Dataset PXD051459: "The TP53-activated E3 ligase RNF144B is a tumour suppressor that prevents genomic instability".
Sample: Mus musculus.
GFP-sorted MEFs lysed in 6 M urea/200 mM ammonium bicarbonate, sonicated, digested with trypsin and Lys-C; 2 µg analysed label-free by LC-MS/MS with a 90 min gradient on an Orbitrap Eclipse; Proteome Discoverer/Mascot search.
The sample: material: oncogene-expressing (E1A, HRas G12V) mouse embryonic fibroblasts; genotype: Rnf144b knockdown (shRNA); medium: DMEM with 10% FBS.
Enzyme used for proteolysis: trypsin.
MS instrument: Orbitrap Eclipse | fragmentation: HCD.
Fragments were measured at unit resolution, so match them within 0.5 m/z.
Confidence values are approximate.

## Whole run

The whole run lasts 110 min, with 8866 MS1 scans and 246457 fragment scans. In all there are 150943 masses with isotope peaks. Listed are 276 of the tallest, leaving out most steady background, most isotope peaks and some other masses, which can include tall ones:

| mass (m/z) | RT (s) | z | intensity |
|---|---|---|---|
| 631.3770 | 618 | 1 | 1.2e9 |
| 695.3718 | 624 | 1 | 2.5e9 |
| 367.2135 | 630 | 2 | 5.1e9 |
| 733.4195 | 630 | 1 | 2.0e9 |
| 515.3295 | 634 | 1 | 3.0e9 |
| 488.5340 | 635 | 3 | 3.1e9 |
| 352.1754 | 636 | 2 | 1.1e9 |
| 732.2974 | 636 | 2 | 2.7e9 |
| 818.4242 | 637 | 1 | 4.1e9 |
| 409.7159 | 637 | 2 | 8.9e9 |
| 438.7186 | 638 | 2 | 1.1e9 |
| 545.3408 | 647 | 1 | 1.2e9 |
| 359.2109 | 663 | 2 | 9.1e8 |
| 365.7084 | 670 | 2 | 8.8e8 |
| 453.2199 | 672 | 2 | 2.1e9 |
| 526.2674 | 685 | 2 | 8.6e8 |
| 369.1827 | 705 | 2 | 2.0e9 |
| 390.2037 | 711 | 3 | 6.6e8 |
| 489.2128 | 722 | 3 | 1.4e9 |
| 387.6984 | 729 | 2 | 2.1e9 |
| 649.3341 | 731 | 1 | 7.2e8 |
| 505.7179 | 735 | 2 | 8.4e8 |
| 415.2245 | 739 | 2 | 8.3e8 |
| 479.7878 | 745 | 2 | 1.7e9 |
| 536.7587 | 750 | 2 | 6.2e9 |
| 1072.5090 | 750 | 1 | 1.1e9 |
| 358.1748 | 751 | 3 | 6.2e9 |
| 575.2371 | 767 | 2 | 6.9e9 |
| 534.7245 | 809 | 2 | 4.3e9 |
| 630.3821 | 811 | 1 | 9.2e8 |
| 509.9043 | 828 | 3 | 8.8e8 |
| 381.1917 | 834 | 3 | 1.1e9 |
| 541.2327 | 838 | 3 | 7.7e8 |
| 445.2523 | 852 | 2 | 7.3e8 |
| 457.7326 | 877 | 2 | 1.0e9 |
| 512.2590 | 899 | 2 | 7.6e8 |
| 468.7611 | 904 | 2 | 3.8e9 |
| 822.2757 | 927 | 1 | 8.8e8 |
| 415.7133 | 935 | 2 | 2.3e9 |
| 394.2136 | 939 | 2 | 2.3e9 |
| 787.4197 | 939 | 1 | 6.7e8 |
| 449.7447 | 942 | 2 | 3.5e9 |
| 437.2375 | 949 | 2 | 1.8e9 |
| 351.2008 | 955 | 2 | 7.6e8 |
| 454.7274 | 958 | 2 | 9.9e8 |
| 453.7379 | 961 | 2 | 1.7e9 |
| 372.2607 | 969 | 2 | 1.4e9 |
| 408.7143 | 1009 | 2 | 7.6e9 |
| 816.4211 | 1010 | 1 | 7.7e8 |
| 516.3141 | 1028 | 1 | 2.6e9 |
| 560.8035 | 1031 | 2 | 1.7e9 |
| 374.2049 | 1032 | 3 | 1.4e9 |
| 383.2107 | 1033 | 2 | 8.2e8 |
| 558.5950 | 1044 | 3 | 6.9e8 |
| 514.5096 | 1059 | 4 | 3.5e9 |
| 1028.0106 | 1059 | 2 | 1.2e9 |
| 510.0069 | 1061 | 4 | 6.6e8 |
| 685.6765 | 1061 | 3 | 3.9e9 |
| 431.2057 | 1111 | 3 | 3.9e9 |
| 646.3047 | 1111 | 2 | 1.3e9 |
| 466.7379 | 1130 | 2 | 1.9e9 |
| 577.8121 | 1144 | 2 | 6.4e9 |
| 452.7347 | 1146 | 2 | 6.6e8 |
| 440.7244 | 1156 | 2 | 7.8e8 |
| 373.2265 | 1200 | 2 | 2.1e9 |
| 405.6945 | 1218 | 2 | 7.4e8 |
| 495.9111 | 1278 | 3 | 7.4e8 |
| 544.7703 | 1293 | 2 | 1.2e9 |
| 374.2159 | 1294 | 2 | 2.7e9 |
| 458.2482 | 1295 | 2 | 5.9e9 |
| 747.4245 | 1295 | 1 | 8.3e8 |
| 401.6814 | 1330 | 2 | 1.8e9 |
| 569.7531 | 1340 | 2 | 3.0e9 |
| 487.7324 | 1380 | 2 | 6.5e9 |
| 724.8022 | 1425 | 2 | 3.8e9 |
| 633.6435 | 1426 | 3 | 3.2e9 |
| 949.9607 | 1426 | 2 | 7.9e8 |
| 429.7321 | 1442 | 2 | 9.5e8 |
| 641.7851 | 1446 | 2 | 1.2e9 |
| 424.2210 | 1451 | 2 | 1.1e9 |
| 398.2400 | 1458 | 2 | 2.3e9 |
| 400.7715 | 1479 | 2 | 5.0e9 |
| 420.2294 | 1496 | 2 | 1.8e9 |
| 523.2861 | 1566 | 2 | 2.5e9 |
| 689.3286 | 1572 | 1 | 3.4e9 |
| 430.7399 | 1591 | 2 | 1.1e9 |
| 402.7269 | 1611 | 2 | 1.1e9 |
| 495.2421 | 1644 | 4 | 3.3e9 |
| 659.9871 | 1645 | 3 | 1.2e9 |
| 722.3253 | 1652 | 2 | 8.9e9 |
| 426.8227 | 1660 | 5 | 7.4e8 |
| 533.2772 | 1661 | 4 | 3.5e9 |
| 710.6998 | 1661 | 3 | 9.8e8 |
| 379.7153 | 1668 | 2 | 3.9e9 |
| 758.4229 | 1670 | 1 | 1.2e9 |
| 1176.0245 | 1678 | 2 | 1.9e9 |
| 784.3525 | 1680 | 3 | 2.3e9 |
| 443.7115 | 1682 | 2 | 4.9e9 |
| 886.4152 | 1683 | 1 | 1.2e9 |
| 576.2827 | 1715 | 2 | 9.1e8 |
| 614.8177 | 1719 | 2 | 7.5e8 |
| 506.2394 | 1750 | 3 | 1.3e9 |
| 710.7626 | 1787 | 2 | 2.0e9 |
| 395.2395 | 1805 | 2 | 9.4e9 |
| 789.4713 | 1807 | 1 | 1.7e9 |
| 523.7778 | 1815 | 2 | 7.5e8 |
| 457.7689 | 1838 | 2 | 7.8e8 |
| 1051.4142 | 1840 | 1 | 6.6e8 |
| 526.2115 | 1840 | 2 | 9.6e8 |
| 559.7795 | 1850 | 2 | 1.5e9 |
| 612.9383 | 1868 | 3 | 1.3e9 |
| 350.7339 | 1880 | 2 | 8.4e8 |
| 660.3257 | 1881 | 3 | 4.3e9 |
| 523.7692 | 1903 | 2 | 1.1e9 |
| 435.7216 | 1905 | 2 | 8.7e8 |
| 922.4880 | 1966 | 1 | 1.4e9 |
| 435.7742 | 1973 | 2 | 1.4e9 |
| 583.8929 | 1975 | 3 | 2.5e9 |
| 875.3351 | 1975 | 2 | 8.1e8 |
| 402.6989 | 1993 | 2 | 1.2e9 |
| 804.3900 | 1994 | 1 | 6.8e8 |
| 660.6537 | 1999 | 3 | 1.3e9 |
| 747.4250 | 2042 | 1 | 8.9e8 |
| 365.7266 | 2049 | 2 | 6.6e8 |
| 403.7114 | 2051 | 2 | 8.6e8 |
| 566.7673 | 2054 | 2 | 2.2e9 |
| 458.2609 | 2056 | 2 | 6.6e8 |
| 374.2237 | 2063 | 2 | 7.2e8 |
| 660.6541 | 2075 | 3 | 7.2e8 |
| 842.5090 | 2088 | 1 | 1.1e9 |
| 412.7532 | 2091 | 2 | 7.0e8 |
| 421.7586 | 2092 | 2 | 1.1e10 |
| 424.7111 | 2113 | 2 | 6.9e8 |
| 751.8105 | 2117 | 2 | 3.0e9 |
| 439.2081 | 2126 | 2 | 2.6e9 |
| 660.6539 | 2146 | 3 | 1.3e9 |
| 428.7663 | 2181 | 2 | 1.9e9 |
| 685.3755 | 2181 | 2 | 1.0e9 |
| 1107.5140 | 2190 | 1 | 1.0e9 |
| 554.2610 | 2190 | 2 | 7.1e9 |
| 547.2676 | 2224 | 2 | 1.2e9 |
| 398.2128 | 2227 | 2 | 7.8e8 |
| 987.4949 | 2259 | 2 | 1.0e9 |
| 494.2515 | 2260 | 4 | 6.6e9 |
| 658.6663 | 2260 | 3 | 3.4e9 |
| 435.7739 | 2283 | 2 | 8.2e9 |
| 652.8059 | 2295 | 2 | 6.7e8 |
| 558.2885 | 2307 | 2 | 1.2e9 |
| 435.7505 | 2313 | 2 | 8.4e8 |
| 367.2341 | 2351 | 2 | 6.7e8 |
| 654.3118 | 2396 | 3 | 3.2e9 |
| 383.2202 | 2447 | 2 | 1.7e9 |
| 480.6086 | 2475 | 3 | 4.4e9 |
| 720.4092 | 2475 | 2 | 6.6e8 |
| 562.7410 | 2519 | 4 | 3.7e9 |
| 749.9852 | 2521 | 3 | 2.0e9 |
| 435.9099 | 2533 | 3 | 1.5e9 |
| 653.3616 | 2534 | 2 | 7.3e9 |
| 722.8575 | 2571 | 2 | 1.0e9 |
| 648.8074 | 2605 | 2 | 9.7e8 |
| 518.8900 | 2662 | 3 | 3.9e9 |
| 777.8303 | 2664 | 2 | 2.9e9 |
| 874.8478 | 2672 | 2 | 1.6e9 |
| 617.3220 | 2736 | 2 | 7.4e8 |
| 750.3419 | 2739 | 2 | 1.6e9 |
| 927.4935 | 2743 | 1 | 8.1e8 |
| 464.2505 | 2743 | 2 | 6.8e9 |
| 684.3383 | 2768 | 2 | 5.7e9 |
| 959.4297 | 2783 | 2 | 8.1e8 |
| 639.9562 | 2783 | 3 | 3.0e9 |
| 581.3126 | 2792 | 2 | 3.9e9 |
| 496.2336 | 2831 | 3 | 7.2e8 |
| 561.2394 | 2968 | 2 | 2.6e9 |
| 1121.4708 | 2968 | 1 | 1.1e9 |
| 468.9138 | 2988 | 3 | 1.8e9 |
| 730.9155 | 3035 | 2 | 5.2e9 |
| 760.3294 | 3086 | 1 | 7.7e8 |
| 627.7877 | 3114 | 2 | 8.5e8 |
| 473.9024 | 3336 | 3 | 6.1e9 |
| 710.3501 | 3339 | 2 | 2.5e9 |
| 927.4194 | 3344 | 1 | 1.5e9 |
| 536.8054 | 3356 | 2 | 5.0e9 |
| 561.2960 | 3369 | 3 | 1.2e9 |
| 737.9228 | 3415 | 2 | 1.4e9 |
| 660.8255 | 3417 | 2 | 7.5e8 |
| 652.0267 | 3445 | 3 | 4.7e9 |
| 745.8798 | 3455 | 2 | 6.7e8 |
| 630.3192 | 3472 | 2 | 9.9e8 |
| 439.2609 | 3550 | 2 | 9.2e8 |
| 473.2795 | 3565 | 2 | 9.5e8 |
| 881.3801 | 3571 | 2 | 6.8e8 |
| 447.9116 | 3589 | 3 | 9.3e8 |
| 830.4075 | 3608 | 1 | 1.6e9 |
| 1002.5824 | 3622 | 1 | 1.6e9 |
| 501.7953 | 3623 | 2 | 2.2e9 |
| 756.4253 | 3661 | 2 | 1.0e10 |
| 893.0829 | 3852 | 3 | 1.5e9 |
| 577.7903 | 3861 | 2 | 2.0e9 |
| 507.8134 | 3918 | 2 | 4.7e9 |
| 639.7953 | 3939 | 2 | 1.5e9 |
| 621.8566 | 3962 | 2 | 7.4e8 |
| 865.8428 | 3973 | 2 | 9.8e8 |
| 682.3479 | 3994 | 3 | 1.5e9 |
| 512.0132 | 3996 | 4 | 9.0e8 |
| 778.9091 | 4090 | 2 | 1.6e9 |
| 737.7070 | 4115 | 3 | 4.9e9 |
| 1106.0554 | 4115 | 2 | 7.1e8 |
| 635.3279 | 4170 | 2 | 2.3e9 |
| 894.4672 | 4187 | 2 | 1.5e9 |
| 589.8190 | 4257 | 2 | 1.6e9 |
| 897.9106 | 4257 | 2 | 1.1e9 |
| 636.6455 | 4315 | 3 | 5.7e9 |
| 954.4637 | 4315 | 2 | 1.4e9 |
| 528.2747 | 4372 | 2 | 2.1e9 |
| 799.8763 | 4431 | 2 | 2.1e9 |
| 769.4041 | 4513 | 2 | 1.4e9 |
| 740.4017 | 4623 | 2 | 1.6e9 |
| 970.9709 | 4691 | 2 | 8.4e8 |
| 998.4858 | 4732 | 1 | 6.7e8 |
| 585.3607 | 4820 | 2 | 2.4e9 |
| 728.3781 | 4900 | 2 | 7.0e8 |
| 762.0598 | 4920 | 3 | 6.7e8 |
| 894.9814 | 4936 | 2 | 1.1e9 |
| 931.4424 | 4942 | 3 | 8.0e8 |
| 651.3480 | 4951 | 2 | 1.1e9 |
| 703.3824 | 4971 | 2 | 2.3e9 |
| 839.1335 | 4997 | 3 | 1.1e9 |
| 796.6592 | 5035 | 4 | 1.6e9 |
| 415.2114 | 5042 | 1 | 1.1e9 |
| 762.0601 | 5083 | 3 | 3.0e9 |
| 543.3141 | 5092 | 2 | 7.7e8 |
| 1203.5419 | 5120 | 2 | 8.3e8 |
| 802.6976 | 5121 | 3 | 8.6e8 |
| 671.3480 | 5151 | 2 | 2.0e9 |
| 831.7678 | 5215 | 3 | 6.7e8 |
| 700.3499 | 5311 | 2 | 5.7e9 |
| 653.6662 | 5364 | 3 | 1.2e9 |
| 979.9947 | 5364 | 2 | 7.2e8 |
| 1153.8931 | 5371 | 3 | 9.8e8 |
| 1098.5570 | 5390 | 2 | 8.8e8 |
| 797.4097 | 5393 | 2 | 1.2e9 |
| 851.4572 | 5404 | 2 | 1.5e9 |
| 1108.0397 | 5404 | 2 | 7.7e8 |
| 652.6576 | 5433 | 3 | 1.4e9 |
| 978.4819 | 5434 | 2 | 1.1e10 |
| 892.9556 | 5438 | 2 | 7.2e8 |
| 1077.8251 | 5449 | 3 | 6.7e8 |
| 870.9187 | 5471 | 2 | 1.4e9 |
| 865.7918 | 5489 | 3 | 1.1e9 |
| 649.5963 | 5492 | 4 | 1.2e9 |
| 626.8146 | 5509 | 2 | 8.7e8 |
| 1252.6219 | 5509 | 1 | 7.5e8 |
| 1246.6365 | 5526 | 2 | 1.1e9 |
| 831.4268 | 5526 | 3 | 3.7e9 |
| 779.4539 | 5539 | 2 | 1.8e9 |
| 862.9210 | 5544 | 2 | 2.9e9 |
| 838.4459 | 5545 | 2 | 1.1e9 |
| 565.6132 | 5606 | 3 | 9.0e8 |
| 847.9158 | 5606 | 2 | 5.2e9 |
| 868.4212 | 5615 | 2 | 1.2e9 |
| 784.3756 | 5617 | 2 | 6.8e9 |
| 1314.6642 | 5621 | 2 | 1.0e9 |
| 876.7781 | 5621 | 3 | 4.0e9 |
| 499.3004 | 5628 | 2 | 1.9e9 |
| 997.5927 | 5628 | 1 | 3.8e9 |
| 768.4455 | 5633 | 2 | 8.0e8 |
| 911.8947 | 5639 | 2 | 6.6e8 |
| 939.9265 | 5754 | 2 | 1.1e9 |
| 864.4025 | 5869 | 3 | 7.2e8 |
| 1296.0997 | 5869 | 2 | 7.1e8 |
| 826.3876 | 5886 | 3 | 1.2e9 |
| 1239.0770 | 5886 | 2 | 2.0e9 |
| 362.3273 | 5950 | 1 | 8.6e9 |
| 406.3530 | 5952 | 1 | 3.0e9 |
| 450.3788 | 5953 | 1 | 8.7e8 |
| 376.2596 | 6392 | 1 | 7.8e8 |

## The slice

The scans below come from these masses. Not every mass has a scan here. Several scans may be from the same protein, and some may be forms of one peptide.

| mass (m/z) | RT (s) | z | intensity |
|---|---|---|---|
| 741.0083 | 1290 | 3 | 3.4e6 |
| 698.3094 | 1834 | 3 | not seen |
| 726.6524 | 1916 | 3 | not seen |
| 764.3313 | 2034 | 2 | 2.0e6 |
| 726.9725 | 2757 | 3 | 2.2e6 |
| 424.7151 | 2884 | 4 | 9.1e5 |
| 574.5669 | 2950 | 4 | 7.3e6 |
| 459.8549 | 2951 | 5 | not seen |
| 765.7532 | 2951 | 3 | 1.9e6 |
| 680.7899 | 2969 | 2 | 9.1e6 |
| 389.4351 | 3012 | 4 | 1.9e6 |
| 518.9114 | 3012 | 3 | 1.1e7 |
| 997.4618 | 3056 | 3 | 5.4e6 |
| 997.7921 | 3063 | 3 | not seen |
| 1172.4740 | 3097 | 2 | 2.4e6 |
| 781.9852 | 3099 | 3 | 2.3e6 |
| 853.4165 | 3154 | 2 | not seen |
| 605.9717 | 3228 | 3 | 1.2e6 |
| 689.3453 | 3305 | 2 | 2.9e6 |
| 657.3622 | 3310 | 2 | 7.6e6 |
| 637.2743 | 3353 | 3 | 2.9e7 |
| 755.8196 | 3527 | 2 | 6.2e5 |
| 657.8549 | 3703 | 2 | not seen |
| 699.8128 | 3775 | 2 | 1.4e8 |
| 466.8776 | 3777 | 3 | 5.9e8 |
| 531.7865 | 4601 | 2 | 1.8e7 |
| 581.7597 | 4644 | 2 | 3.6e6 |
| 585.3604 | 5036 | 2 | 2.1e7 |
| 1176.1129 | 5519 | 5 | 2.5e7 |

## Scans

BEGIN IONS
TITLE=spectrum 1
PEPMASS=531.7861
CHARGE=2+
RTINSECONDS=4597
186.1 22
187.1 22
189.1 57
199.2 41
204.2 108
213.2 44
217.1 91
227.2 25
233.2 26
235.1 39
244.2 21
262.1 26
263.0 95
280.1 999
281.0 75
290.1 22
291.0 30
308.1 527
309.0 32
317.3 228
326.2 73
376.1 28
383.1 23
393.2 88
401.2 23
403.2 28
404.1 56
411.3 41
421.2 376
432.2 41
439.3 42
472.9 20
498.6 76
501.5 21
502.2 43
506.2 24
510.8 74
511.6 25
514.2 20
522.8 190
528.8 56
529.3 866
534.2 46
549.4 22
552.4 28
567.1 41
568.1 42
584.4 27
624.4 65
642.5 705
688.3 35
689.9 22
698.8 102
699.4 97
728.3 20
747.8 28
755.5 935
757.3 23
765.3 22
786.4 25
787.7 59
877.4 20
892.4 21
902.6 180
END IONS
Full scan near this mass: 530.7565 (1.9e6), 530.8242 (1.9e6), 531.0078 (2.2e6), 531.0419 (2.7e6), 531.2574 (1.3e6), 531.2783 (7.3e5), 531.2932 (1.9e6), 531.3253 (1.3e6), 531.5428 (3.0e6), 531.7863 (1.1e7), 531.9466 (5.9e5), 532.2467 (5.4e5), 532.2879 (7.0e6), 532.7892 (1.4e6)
Interpreted peaks: 204.2 [y2], 280.1 [a2], 290.1 [b2-H2O], 308.1 [b2], 317.3 [y3], 393.2 [a3], 403.2 [b3-H2O], 421.2 [b3], 522.8 [prec-H2O 2+], 529.3 [y5], 534.2 [b4], 624.4 [y6-H2O], 642.5 [y6], 728.3 [b6-H2O], 755.5 [y7], 902.6 [y8]
Peptide: C[+57.0215]FILPDLGK
Confidence: 99%
Protein: Alpha-1-antiproteinase (SERPINA1, P34955, Bos taurus), a common contaminant

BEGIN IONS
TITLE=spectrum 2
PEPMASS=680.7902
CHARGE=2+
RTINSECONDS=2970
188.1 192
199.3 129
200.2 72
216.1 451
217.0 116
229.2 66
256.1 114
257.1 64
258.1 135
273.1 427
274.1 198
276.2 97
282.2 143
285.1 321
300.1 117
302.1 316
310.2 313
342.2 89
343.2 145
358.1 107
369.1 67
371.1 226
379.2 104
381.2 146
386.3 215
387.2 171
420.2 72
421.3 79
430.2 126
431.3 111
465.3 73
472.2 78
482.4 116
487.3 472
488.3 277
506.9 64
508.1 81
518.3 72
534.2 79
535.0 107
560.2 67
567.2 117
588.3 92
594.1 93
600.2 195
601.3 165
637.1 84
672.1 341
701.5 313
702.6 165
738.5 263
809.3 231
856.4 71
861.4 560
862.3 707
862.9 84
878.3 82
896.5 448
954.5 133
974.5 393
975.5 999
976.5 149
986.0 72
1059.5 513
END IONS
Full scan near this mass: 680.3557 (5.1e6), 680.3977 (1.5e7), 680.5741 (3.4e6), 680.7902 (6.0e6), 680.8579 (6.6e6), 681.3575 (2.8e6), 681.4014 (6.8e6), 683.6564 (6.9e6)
Interpreted peaks: 302.1 [b2], 379.2 [y3], 465.3 [b3], 508.1 [y4], 534.2 [b4-H2O], 637.1 [y5], 672.1 [prec-H2O 2+], 738.5 [y6], 809.3 [y7], 878.3 [y8-H2O], 896.5 [y8], 1059.5 [y9]
Peptide: WDYSATEETMK
Confidence: 99%
Protein: Lariat debranching enzyme (Dbr1, Q923B1)

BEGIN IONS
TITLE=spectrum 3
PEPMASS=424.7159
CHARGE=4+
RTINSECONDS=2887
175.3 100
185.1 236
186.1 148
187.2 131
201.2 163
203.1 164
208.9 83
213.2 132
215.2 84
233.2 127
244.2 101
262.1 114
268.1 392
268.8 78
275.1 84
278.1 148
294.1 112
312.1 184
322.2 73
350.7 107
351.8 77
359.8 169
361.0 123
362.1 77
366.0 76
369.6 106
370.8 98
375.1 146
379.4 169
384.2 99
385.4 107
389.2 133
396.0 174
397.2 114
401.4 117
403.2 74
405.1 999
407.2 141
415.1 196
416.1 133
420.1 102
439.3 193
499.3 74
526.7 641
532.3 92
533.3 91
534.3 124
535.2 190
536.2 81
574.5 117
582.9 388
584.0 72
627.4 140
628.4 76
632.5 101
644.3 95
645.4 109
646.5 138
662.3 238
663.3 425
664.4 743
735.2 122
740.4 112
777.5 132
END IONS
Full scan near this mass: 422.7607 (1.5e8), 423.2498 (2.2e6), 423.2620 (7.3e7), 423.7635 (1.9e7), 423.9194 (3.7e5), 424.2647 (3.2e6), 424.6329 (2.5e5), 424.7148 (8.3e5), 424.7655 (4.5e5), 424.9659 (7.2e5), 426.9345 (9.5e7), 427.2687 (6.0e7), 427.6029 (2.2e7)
Interpreted peaks: 185.1 [b2-H2O], 203.1 [b2], 262.1 [y2], 322.2 [y8 3+], 375.1 [y3], 403.2 [b11 3+], 439.3 [y7 2+], 526.7 [y9 2+], 532.3 [b5], 535.2 [b10 2+], 582.9 [y10 2+], 627.4 [y5 or b6-H2O], 632.5 [y11 2+], 645.4 [b6], 740.4 [y6]
Peptide: AMETVLSSHIHDLDK
Confidence: 99%
Protein: Maestro heat-like repeat-containing protein family member 1 (Mroh1, E0CZ22)

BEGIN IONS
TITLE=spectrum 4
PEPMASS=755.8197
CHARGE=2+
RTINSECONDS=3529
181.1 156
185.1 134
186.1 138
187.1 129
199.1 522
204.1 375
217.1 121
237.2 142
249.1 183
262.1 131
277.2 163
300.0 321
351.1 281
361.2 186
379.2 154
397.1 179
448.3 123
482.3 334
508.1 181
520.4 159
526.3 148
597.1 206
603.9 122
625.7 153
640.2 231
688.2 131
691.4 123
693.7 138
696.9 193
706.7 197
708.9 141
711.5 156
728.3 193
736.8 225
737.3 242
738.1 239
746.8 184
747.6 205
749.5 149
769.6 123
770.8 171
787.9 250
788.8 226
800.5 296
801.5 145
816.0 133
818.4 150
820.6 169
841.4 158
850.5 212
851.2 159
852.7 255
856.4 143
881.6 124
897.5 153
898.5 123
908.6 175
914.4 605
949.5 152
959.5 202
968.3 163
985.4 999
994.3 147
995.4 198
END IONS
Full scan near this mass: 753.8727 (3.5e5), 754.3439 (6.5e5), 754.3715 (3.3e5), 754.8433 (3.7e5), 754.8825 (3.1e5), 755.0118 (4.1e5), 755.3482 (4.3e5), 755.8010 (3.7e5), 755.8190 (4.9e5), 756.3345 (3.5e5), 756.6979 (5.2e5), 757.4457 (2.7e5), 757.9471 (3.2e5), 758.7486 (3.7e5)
Interpreted peaks: 181.1 [a2], 186.1 [y2-H2O], 204.1 [y2], 351.1 [y3], 379.2 [b4-H2O], 397.1 [b4], 482.3 [y4], 508.1 [b5-H2O], 526.3 [b5], 597.1 [b6], 640.2 [y6], 746.8 [prec-H2O 2+], 800.5 [y7], 801.5 [y7 isotope], 914.4 [y8], 985.4 [y9]
Peptide: [-17.0265]-QPTSEANC[+57.0215]SAMFGK
Confidence: 99%
Protein: Sister chromatid cohesion protein PDS5 homolog A (Pds5a, Q6A026)

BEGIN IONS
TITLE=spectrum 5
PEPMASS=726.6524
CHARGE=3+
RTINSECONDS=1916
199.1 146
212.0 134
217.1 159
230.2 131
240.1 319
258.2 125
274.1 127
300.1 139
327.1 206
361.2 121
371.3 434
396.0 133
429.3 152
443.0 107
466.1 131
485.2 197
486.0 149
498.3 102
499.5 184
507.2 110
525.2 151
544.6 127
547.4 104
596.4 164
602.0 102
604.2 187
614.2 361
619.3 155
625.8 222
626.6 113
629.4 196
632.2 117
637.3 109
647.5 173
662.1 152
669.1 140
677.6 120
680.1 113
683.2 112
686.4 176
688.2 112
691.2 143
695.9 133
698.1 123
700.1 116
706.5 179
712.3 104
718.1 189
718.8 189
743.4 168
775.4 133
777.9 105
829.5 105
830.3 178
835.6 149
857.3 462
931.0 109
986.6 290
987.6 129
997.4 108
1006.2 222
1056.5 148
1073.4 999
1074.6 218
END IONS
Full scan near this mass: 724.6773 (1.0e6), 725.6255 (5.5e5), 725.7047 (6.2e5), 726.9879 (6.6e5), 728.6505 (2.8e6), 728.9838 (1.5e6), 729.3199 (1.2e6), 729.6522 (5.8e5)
Interpreted peaks: 240.1 [b2-H2O], 274.1 [y2], 371.3 [y3], 429.3 [y7 2+], 485.2 [y4], 604.2 [a6], 614.2 [y5], 632.2 [b6], 691.2 [a7], 743.4 [y6], 830.3 [b8-H2O], 857.3 [y7], 1073.4 [y9], 1074.6 [y9 isotope]
Peptide: EQSSEASETGVSENEENPVR
Confidence: 99%
Protein: Sister chromatid cohesion protein PDS5 homolog A (Pds5a, Q6A026)

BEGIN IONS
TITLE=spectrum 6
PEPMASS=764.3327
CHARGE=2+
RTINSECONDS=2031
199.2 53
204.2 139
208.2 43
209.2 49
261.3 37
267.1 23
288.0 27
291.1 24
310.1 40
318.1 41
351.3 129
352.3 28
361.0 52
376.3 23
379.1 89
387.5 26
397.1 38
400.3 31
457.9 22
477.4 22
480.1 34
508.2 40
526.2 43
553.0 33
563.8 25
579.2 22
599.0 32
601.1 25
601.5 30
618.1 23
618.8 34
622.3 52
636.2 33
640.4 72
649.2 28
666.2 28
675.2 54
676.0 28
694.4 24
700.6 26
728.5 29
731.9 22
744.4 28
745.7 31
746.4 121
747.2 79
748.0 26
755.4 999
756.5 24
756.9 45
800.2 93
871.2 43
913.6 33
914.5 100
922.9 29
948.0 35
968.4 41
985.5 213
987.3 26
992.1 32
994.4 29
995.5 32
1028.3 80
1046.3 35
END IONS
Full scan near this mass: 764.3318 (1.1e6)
Relative to scan 4, the neutral mass is about 17.03 Da heavier. Shared peaks include that scan's y2, y3, y6, y7, y8 and y9.
Interpreted peaks: 204.2 [y2], 208.2 [b2-H2O], 209.2 [b2-NH3], 351.3 [y3], 352.3 [y3 isotope], 526.2 [b5-NH3], 622.3 [y6-H2O], 640.4 [y6], 728.5 [b7], 755.4 [prec-H2O 2+], 800.2 [y7], 914.5 [y8], 985.5 [y9]
Peptide: QPTSEANC[+57.0215]SAMFGK
Confidence: 99%
Protein: Sister chromatid cohesion protein PDS5 homolog A (Pds5a, Q6A026)

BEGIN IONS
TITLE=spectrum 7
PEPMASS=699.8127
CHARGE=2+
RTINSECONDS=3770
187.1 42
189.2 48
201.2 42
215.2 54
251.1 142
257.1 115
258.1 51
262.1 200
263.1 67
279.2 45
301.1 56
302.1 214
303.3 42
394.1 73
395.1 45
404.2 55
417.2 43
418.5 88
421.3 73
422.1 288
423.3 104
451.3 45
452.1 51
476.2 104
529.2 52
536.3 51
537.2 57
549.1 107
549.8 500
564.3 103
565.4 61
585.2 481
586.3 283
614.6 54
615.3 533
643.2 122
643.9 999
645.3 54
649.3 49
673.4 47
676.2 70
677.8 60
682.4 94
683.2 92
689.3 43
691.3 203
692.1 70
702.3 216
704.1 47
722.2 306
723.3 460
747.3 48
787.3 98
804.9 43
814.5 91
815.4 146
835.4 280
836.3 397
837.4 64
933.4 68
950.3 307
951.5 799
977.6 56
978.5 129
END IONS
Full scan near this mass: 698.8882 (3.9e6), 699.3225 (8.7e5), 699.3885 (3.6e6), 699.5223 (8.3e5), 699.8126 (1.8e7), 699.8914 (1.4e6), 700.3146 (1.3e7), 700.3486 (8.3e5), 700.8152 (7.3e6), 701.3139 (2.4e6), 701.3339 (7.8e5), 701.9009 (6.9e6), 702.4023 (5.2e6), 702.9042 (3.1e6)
Interpreted peaks: 262.1 [y2], 302.1 [b3], 404.2 [y3-H2O], 421.3 [a4], 422.1 [y3], 423.3 [y3 isotope], 476.2 [y7 2+], 564.3 [b5], 585.2 [y4], 643.2 [y10 2+], 649.3 [a6], 722.2 [y5], 814.5 [b7], 835.4 [y6], 933.4 [y7-NH3], 950.3 [y7], 977.6 [b8]
Peptide: LGMFDLHYC[+57.0215]DK
Confidence: 99%
Protein: Alpha-1-antiproteinase (SERPINA1, P34955, Bos taurus), a common contaminant

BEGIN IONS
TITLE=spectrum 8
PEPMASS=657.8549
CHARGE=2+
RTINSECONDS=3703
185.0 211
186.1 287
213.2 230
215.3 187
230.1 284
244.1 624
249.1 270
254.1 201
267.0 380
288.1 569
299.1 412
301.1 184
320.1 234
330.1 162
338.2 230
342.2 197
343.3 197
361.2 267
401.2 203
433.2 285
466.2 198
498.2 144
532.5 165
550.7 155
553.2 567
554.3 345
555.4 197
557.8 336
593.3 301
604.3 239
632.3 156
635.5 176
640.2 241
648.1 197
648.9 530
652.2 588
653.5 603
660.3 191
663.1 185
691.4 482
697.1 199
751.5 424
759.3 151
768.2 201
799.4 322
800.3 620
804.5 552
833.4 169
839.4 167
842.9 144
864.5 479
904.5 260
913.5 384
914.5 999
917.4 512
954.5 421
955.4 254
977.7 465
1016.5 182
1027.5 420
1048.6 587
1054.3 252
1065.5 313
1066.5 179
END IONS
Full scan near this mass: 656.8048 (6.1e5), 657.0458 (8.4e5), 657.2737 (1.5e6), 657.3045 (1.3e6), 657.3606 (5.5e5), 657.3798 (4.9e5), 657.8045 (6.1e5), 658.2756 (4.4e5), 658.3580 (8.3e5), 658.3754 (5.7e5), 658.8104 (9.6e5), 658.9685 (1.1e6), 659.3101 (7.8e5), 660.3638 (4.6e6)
Interpreted peaks: 186.1 [b2], 299.1 [b3], 361.2 [y3], 604.3 [y6], 648.9 [prec-H2O 2+], 691.4 [y7], 804.5 [y8], 839.4 [b9], 917.4 [y9], 954.5 [b10], 955.4 [b10 isotope], 1016.5 [y10], 1065.5 [b11-H2O], 1066.5 [b11-H2O isotope]
Peptide: ANLVLLSGAN[+0.9840]EGR
Confidence: 99%
Protein: Nardilysin (Nrdc, Q8BHG1)

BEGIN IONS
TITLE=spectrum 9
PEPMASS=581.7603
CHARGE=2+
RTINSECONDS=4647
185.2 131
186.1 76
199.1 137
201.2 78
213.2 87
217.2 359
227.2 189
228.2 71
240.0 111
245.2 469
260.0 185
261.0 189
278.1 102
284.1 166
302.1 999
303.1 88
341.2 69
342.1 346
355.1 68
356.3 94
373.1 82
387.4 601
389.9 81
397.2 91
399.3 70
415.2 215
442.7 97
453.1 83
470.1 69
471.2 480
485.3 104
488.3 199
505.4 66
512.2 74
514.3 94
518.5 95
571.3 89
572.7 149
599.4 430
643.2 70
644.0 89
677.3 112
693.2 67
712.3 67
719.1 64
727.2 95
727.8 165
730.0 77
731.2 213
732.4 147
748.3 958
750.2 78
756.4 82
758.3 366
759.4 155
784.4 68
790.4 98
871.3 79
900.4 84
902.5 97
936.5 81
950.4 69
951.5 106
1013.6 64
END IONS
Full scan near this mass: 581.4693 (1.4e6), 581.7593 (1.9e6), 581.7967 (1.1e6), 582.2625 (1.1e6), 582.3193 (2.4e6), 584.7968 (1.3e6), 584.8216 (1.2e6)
Interpreted peaks: 217.2 [a2], 227.2 [b2-H2O], 245.2 [b2], 261.0 [y2-NH3], 278.1 [y2], 284.1 [b3-H2O], 302.1 [b3], 397.2 [b4-H2O], 415.2 [b4], 512.2 [b5], 572.7 [prec-H2O 2+], 731.2 [y6-NH3], 748.3 [y6], 756.4 [b7], 900.4 [y8-H2O], 1013.6 [b9]
Peptide: IMGIPEDEQM
Confidence: 99%
Protein: Myosin-9 (Myh9, Q8VDD5)

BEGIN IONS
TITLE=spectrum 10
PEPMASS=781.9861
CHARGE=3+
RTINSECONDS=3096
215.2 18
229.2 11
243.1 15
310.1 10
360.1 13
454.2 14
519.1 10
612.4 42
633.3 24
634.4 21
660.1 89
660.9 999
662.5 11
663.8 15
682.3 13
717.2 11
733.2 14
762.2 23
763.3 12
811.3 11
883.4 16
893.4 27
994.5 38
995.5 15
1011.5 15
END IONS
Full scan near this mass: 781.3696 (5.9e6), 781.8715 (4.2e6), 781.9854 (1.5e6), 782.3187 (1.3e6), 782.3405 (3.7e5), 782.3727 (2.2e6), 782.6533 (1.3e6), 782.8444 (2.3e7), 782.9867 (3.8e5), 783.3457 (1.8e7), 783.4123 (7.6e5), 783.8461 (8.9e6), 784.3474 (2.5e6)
Interpreted peaks: 633.3 [y5], 762.2 [y6], 763.3 [y6 isotope], 893.4 [y7], 994.5 [y8], 995.5 [y8 isotope]
Peptide: YQGDGIVEDDEETMENNEEK
Confidence: 90%
Protein: Bcl-2-associated transcription factor 1 (Bclaf1, Q8K019)

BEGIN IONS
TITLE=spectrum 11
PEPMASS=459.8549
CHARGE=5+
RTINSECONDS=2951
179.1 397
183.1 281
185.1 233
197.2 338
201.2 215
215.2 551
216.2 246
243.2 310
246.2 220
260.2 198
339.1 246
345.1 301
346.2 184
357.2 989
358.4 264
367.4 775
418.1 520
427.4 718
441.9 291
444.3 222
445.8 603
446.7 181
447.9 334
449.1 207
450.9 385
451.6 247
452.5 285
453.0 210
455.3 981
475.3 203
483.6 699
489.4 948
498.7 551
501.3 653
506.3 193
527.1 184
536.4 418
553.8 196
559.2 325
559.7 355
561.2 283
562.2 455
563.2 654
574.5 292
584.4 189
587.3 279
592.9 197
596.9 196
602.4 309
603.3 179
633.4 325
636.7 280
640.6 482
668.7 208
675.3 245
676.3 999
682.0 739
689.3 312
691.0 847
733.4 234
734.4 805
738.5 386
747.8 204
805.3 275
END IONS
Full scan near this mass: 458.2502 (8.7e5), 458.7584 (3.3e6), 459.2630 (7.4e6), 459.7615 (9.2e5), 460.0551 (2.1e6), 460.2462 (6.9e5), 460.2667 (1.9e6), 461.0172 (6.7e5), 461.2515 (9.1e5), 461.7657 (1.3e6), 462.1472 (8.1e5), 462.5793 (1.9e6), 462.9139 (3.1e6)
Interpreted peaks: 197.2 [b2], 260.2 [y2], 357.2 [y3], 358.4 [y3 isotope], 427.4 [b4 or b11 3+], 444.3 [y4], 501.3 [y5], 584.4 [y6-H2O], 602.4 [y6], 640.6 [b11 2+], 689.3 [y7], 691.0 [b12 2+], 747.8 [b13 2+]
Peptide: PVETHNLHTLHTILSTGSPLK
Confidence: 99%
Protein: Acetoacetyl-CoA synthetase (Aacs, Q9D2R0)

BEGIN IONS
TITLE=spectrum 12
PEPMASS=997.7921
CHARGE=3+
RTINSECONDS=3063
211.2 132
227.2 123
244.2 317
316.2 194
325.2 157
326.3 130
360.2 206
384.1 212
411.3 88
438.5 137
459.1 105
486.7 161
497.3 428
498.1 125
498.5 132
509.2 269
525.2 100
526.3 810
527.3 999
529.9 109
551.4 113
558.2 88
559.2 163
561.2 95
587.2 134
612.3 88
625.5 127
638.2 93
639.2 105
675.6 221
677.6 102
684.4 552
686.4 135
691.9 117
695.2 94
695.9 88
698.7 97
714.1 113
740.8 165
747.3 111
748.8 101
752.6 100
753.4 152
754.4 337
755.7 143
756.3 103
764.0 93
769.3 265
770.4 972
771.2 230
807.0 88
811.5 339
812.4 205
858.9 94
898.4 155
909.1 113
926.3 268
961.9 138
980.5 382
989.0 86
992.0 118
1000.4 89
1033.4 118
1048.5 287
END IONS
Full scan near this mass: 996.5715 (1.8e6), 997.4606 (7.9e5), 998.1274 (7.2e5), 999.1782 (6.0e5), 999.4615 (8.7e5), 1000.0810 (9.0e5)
Interpreted peaks: 325.2 [y3-H2O], 497.3 [y5], 625.5 [y6], 684.4 [y13 2+], 740.8 [y14 2+], 754.4 [y7], 811.5 [y8], 898.4 [y17 2+ or y24 3+], 926.3 [y9], 1033.4 [b18 2+], 1048.5 [b9]
Peptide: AVQPHQQQMFGEELPESQDGEQPGPAR isolated at M+1
Confidence: 70%
Not ruled out: anything else 30%
Protein: RNA polymerase II subunit A C-terminal domain phosphatase (Ctdp1, Q7TSG2), if the peptide is right

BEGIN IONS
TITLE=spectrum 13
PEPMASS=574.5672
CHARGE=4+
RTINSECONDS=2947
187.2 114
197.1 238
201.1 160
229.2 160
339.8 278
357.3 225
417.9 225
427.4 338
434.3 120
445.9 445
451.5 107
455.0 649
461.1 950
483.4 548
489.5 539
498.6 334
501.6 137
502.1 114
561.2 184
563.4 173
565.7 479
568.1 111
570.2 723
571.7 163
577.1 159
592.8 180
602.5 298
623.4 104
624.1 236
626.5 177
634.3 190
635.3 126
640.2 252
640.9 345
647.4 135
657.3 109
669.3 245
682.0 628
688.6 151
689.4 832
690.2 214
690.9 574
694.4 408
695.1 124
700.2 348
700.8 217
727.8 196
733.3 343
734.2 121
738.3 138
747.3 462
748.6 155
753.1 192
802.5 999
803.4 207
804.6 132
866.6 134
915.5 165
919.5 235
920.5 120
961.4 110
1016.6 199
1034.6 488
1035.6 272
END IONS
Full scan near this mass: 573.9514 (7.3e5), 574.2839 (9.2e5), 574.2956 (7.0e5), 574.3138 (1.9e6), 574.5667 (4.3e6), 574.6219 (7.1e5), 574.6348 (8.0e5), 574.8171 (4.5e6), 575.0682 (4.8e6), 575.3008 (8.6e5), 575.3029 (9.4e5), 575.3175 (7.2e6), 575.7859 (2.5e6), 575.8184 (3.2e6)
The same neutral mass as scan 11, in a different charge state and at about the same time. Recurring here: scan 11's b2, b11 2+, b12 2+, b13 2+, y3, y6 and y7.
Interpreted peaks: 197.1 [b2], 339.8 [b6 2+], 357.3 [y3], 427.4 [b11 3+ or b4], 461.1 [b12 3+], 498.6 [b13 3+], 570.2 [prec-H2O 4+], 602.5 [y6], 640.2 [b11 2+], 682.0 [b12-H2O 2+], 689.4 [y7], 690.9 [b12 2+], 747.3 [b13 2+], 753.1 [y14 2+], 802.5 [y8], 803.4 [y8 isotope], 866.6 [y16 2+], 915.5 [y9], 1016.6 [y10]
Peptide: PVETHNLHTLHTILSTGSPLK
Confidence: 99%
Protein: Acetoacetyl-CoA synthetase (Aacs, Q9D2R0)

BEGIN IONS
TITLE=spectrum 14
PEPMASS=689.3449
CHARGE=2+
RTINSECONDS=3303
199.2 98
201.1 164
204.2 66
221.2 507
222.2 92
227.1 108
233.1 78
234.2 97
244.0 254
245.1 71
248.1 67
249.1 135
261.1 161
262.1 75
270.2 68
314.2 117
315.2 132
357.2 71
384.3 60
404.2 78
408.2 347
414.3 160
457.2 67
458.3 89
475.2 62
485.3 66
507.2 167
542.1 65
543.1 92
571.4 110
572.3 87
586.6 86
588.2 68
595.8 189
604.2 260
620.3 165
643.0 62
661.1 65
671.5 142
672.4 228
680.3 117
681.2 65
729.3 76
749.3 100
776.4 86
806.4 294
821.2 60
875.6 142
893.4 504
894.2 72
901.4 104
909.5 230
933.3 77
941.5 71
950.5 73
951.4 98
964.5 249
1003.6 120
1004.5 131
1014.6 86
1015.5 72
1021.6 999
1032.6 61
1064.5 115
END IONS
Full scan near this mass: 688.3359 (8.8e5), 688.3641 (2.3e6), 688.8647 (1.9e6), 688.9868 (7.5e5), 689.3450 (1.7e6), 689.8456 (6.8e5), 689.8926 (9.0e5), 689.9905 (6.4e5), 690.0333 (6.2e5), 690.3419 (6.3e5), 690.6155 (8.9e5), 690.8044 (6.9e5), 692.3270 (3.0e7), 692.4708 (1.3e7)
Interpreted peaks: 248.1 [y2], 357.2 [b3], 408.2 [y3], 414.3 [b4], 457.2 [a5], 485.3 [b5], 507.2 [y4], 604.2 [y11 2+], 620.3 [y5], 680.3 [prec-H2O 2+], 749.3 [y6], 806.4 [y7], 893.4 [y8], 964.5 [y9], 1004.5 [y10-NH3], 1021.6 [y10]
Peptide: AVWGASGELVC[+57.0215]TK
Confidence: 99%
Protein: Acetoacetyl-CoA synthetase (Aacs, Q9D2R0)

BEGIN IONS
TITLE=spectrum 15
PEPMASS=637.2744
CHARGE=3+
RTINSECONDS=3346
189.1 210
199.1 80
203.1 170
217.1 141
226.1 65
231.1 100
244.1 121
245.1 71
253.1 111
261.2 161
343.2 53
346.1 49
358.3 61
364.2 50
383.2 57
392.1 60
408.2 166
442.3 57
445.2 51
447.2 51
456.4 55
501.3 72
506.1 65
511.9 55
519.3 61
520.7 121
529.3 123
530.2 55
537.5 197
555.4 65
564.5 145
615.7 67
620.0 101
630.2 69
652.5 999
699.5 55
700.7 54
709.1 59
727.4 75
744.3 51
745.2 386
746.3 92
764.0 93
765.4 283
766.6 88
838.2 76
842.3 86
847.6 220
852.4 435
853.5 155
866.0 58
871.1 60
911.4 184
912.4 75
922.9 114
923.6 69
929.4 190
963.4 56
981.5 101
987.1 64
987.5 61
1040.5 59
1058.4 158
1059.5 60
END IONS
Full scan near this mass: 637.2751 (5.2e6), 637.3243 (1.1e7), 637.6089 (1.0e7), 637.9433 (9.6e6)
Interpreted peaks: 189.1 [a2], 199.1 [b2-H2O], 217.1 [b2], 244.1 [y2-NH3], 261.2 [y2], 346.1 [b3-H2O], 364.2 [b3], 383.2 [y6 2+], 408.2 [y3], 519.3 [y4-H2O], 520.7 [b9-H2O 2+], 564.5 [b10-H2O 2+], 630.2 [b5], 652.5 [y5], 745.2 [b6], 746.3 [b6 isotope], 765.4 [y6], 842.3 [b7], 847.6 [y14 2+], 852.4 [y7], 853.5 [y7 isotope], 911.4 [b8-H2O], 912.4 [b8-H2O isotope], 929.4 [b8], 981.5 [y8], 1040.5 [b9-H2O], 1058.4 [b9], 1059.5 [b9 isotope]
Peptide: DTFEHDPSESIDEFNK
Confidence: 99%
Protein: Bcl-2-associated transcription factor 1 (Bclaf1, Q8K019)

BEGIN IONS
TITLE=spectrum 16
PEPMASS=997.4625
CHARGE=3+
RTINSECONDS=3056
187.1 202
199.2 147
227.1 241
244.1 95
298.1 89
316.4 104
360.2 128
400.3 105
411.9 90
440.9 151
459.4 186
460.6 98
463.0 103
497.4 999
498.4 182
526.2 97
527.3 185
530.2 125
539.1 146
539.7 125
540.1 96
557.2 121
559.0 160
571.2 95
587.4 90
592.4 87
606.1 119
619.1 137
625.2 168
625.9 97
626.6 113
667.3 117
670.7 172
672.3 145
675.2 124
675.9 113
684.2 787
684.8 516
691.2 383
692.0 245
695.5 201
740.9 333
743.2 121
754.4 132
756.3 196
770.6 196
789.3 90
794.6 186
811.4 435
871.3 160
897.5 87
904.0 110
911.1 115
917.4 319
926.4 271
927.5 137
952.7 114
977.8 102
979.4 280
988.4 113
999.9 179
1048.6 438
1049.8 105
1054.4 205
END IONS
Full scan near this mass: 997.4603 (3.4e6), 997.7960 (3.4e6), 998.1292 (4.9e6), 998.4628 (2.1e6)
Interpreted peaks: 400.3 [y4], 459.4 [b8 2+], 497.4 [y5], 498.4 [y5 isotope], 684.2 [y13 2+], 691.2 [b12 2+], 740.9 [y14 2+], 754.4 [y7], 811.4 [y8], 917.4 [b8], 926.4 [y9], 927.5 [y9 isotope], 1048.6 [b9], 1049.8 [b9 isotope], 1054.4 [y10]
Peptide: AVQPHQQQMFGEELPESQDGEQPGPAR
Confidence: 99%
Protein: RNA polymerase II subunit A C-terminal domain phosphatase (Ctdp1, Q7TSG2)

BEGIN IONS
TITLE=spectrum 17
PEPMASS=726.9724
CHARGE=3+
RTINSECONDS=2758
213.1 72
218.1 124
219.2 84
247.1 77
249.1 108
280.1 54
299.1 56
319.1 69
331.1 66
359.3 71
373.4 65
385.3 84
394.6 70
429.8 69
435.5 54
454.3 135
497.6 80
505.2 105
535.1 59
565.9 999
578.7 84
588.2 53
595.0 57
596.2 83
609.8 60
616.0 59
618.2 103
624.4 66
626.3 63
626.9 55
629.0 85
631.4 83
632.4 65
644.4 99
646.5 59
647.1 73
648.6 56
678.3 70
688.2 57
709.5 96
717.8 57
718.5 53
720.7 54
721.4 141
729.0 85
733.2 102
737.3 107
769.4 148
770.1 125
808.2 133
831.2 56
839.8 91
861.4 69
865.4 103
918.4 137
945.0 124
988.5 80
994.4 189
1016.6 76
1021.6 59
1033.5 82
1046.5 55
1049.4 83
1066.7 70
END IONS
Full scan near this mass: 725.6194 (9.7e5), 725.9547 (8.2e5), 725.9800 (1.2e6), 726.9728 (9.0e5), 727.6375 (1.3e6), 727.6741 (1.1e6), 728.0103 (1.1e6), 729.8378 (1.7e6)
Interpreted peaks: 319.1 [y3], 331.1 [b3-H2O], 505.2 [y5], 565.9 [y11 2+], 596.2 [b5], 618.2 [y6], 631.4 [b11 2+], 733.2 [y7], 808.2 [b7], 861.4 [y8], 918.4 [y9], 1033.5 [y10], 1046.5 [y19 2+], 1049.4 [b9]
Peptide: STC[+57.0215]SC[+57.0215]PDLQPN[+0.9840]GQDLGESGR
Confidence: 98%
Protein: Nardilysin (Nrdc, Q8BHG1)

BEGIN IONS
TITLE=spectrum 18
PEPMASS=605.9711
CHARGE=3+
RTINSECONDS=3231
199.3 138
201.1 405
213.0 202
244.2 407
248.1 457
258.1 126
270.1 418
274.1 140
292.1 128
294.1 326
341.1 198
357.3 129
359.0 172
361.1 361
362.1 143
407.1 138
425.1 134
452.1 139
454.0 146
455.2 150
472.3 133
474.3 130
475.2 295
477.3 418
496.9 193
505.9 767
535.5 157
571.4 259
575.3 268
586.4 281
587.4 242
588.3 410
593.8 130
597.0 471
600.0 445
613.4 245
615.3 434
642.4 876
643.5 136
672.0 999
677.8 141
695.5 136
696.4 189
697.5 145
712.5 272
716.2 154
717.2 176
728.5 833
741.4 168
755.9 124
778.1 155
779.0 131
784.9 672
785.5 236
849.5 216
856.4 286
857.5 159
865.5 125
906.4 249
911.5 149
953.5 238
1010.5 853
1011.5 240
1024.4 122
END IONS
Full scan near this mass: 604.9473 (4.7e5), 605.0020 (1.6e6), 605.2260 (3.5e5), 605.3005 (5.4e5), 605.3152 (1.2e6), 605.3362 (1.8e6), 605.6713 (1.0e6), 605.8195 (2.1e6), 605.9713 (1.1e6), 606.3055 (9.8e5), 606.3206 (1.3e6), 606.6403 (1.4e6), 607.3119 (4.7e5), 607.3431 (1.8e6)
Interpreted peaks: 248.1 [b2], 361.1 [b3], 425.1 [y8 2+], 454.0 [y9 2+], 474.3 [b4], 475.2 [b8-H2O 2+], 535.5 [y10 2+], 600.0 [prec-H2O 3+], 613.4 [y6], 615.3 [y11 2+], 672.0 [y12 2+], 712.5 [y7], 728.5 [y13 2+], 784.9 [y14 2+], 849.5 [y8], 906.4 [y9]
Peptide: SC[+57.0215]LILC[+57.0215]YGHVAAQAPR
Confidence: 99%
Protein: Maestro heat-like repeat-containing protein family member 1 (Mroh1, E0CZ22)

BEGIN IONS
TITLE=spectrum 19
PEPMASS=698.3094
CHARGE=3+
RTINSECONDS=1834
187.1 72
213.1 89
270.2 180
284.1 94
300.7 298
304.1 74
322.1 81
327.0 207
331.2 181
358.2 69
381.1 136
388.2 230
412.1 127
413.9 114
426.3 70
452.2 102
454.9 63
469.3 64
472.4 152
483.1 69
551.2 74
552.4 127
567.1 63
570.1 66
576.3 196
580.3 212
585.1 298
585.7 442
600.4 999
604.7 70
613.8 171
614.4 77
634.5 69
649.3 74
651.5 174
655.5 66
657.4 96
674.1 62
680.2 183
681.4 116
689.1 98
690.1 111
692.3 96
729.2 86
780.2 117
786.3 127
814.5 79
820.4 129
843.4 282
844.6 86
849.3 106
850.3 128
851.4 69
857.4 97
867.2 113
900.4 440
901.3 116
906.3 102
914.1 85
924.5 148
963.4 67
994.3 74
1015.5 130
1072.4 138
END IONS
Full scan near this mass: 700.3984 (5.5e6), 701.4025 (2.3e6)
Interpreted peaks: 300.7 [y6 2+], 331.2 [y3], 381.1 [b4], 388.2 [y4], 452.2 [b5], 580.3 [b6], 585.7 [y13 2+], 600.4 [y6], 613.8 [y14 2+], 651.5 [b7], 657.4 [y15 2+], 692.3 [prec-H2O 3+], 729.2 [y7], 780.2 [b8], 786.3 [y8], 843.4 [y9], 844.6 [y9 isotope], 849.3 [b9-H2O], 850.3 [b9-NH3], 851.4 [b9-NH3 isotope], 900.4 [y10], 901.3 [y10 isotope], 924.5 [b10], 1015.5 [y11], 1072.4 [y12]
Peptide: PAPDAQAESGPGDGGGEPDGGVR
Confidence: 99%
Protein: La-related protein 1 (Larp1, Q6ZQ58)

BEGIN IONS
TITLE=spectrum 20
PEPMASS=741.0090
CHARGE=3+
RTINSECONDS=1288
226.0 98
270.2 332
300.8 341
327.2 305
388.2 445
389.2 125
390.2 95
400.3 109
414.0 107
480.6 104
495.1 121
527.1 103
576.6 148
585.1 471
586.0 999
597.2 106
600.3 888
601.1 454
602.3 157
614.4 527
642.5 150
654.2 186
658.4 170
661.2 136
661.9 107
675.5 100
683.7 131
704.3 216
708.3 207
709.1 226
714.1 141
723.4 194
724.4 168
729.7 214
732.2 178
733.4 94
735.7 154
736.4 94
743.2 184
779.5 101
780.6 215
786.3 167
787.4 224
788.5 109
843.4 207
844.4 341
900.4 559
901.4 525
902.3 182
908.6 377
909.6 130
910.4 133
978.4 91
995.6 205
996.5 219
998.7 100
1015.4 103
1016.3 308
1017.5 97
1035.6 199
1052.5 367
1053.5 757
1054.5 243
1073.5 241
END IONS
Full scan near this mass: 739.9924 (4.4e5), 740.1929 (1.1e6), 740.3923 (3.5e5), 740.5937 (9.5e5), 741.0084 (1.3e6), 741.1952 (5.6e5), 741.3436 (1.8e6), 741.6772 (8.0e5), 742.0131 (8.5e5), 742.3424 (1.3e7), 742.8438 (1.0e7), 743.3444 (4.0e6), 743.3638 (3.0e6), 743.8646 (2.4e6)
Compared with scan 19, this peptide measures about 128.10 Da heavier. The peaks in common include that scan's y4, y6, y6 2+, y8, y9, y10 and y11. Shifted by that mass: scan 19's b6 to 708.3 (b7 here), b7 to 779.5 (b8 here), b10 to 1052.5 (b11 here).
Interpreted peaks: 300.8 [y6 2+], 388.2 [y4], 389.2 [y4 isotope], 585.1 [y13 2+], 600.3 [y6], 601.1 [y6 isotope], 708.3 [b7], 779.5 [b8], 786.3 [y8], 843.4 [y9], 900.4 [y10], 908.6 [b20-H2O 2+ or b9], 995.6 [b10], 998.7 [y22 2+], 1015.4 [y11], 1052.5 [b11]
Peptide: KPAPDAQAESGPGDGGGEPDGGVR
Confidence: 99%
Protein: La-related protein 1 (Larp1, Q6ZQ58)

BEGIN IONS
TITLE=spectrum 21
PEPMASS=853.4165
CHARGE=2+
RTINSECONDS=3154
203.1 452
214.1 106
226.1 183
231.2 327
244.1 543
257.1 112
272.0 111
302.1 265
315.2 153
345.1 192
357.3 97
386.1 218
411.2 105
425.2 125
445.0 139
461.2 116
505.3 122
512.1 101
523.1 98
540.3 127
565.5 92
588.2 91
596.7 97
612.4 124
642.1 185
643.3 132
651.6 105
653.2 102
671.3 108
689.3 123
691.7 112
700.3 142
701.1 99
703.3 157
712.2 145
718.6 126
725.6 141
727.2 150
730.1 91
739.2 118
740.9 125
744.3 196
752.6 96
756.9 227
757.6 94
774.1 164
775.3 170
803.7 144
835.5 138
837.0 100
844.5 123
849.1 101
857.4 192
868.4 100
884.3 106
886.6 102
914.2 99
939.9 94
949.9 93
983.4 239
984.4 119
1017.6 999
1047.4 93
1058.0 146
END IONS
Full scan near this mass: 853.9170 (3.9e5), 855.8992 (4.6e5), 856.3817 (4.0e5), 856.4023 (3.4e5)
Interpreted peaks: 226.1 [y2-H2O], 244.1 [y2], 315.2 [y3], 345.1 [b4], 386.1 [y4], 461.2 [a6], 643.3 [y6], 671.3 [b8-H2O], 689.3 [b8], 744.3 [y7], 844.5 [prec-H2O 2+], 857.4 [y8], 1017.6 [y9]
Peptide: VGMGSGSIC[+57.0215]ITQEAAPK
Confidence: 99%
Protein: a variant or close relative of Inosine-5'-monophosphate dehydrogenase 2 (Impdh2, P24547)

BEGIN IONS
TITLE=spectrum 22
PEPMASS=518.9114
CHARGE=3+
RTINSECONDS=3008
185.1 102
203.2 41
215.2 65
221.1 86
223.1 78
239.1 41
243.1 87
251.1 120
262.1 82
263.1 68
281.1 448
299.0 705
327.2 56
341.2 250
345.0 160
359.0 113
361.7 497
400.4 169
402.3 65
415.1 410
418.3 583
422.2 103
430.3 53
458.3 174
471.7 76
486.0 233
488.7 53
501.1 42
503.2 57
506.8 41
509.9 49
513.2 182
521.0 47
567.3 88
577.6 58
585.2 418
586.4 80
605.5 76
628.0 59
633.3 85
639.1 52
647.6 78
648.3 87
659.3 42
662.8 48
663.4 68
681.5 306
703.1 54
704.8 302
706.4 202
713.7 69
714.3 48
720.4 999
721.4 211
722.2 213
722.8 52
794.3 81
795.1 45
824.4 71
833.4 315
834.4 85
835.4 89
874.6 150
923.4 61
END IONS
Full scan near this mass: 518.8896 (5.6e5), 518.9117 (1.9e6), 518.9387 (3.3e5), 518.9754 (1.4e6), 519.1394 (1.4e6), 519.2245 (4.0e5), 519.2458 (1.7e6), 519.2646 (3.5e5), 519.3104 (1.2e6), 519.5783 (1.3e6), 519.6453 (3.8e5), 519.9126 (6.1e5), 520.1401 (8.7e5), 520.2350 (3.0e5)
Compared with scan 7, the neutral mass is about 156.10 Da heavier. The peaks in common include that scan's y2, y3, y4, y5 and y6. Shifted by that mass: scan 7's b3 to 458.3 (b4 here), b5 to 720.4 (b6 here).
Interpreted peaks: 262.1 [y2], 327.2 [b3], 361.7 [y5 2+], 418.3 [y6 2+], 422.2 [y3], 430.3 [a4], 458.3 [b4], 486.0 [b8 2+], 513.2 [prec-H2O 3+], 567.3 [b9 2+ or y4-H2O], 585.2 [y4], 704.8 [b11 2+], 720.4 [b6], 721.4 [b6 isotope], 722.2 [y5], 833.4 [b7], 834.4 [b7 isotope], 835.4 [y6]
Peptide: RLGMFDLHYC[+57.0215]DK
Confidence: 99%
Protein: Alpha-1-antiproteinase (SERPINA1, P34955, Bos taurus), a common contaminant

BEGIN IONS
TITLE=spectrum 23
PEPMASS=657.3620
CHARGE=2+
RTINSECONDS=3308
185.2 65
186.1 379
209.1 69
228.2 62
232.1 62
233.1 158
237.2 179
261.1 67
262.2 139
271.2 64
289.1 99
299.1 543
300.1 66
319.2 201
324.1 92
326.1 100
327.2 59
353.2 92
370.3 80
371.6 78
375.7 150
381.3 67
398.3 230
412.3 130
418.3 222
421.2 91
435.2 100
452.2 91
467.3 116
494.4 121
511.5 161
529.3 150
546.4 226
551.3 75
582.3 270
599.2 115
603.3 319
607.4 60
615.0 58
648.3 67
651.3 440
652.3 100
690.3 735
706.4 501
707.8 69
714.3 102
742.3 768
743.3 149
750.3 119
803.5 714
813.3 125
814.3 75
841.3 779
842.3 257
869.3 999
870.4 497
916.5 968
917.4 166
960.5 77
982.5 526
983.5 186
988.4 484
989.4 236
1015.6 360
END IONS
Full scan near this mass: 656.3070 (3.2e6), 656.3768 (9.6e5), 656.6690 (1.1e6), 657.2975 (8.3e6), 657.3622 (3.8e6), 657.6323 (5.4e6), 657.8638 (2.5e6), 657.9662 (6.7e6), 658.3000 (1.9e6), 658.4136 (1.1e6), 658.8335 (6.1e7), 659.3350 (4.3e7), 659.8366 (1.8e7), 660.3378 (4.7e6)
Interpreted peaks: 186.1 [b2], 232.1 [y2], 271.2 [a3], 299.1 [b3], 370.3 [a4], 381.3 [b4-NH3], 398.3 [b4], 494.4 [b5-NH3], 529.3 [y5-NH3], 546.4 [y5], 603.3 [y6], 607.4 [b6-NH3], 648.3 [prec-H2O 2+], 690.3 [y7], 803.5 [y8], 916.5 [y9], 917.4 [y9 isotope], 1015.6 [y10]
Peptide: ANLVLLSGANEGR
Confidence: 99%
Protein: Nardilysin (Nrdc, Q8BHG1)

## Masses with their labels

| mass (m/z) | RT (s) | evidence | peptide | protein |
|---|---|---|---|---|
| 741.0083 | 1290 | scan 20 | KPAPDAQAESGPGDGGGEPDGGVR | Larp1 |
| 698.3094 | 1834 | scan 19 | PAPDAQAESGPGDGGGEPDGGVR | Larp1 |
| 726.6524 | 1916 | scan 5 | EQSSEASETGVSENEENPVR | Pds5a |
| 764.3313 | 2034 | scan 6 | QPTSEANC[+57.0215]SAMFGK | Pds5a |
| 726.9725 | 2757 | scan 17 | STC[+57.0215]SC[+57.0215]PDLQPN[+0.9840]GQDLGESGR | Nrdc |
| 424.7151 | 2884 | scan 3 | AMETVLSSHIHDLDK | Mroh1 |
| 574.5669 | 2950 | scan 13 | PVETHNLHTLHTILSTGSPLK | Aacs |
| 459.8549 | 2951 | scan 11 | PVETHNLHTLHTILSTGSPLK | Aacs |
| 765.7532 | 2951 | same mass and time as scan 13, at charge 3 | PVETHNLHTLHTILSTGSPLK | Aacs |
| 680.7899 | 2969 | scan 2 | WDYSATEETMK | Dbr1 |
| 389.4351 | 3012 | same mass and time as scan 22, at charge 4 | RLGMFDLHYC[+57.0215]DK | SERPINA1 of Bos taurus, a contaminant |
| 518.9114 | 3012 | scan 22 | RLGMFDLHYC[+57.0215]DK | SERPINA1 of Bos taurus, a contaminant |
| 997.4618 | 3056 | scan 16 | AVQPHQQQMFGEELPESQDGEQPGPAR | Ctdp1 |
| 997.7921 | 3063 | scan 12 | AVQPHQQQMFGEELPESQDGEQPGPAR isolated at M+1 (uncertain) | Ctdp1, if the peptide is right |
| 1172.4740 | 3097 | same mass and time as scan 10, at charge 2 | YQGDGIVEDDEETMENNEEK | Bclaf1 |
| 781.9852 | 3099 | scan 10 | YQGDGIVEDDEETMENNEEK | Bclaf1 |
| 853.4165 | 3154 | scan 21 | VGMGSGSIC[+57.0215]ITQEAAPK | a variant or close relative of Impdh2 |
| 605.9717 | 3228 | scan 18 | SC[+57.0215]LILC[+57.0215]YGHVAAQAPR | Mroh1 |
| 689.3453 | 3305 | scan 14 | AVWGASGELVC[+57.0215]TK | Aacs |
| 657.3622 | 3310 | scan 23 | ANLVLLSGANEGR | Nrdc |
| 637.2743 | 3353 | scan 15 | DTFEHDPSESIDEFNK | Bclaf1 |
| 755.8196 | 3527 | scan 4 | [-17.0265]-QPTSEANC[+57.0215]SAMFGK | Pds5a |
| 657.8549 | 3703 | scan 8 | ANLVLLSGAN[+0.9840]EGR | Nrdc |
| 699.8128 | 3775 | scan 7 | LGMFDLHYC[+57.0215]DK | SERPINA1 of Bos taurus, a contaminant |
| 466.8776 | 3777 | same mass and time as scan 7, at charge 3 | LGMFDLHYC[+57.0215]DK | SERPINA1 of Bos taurus, a contaminant |
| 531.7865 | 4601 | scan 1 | C[+57.0215]FILPDLGK | SERPINA1 of Bos taurus, a contaminant |
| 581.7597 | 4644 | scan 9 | IMGIPEDEQM | Myh9 |
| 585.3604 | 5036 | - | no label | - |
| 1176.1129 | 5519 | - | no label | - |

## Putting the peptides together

- Scans 1, 7 and 22: 3 peptides of Alpha-1-antiproteinase (SERPINA1, P34955, Bos taurus), a common contaminant. These scans cover residues 245-256 and 273-281 of its 416 residues.
- Scans 3 and 18: 2 peptides of Maestro heat-like repeat-containing protein family member 1 (Mroh1, E0CZ22). These scans cover residues 68-82 and 737-752 of its 1640 residues.
- Scans 4, 5 and 6: 2 peptides of Sister chromatid cohesion protein PDS5 homolog A (Pds5a, Q6A026). These scans cover residues 524-537 and 1183-1202 of its 1332 residues.
- Scans 8, 17 and 23: 2 peptides of Nardilysin (Nrdc, Q8BHG1). These scans cover residues 57-76 and 618-630 of its 1161 residues.
- Scans 10 and 15: 2 peptides of Bcl-2-associated transcription factor 1 (Bclaf1, Q8K019). These scans cover residues 189-204 and 891-910 of its 919 residues.
- Scans 11, 13 and 14: 2 peptides of Acetoacetyl-CoA synthetase (Aacs, Q9D2R0). These scans cover residues 395-415 and 477-489 of its 672 residues.
- Scans 19 and 20: 2 peptides of La-related protein 1 (Larp1, Q6ZQ58). These scans cover residues 27-50 of its 1072 residues.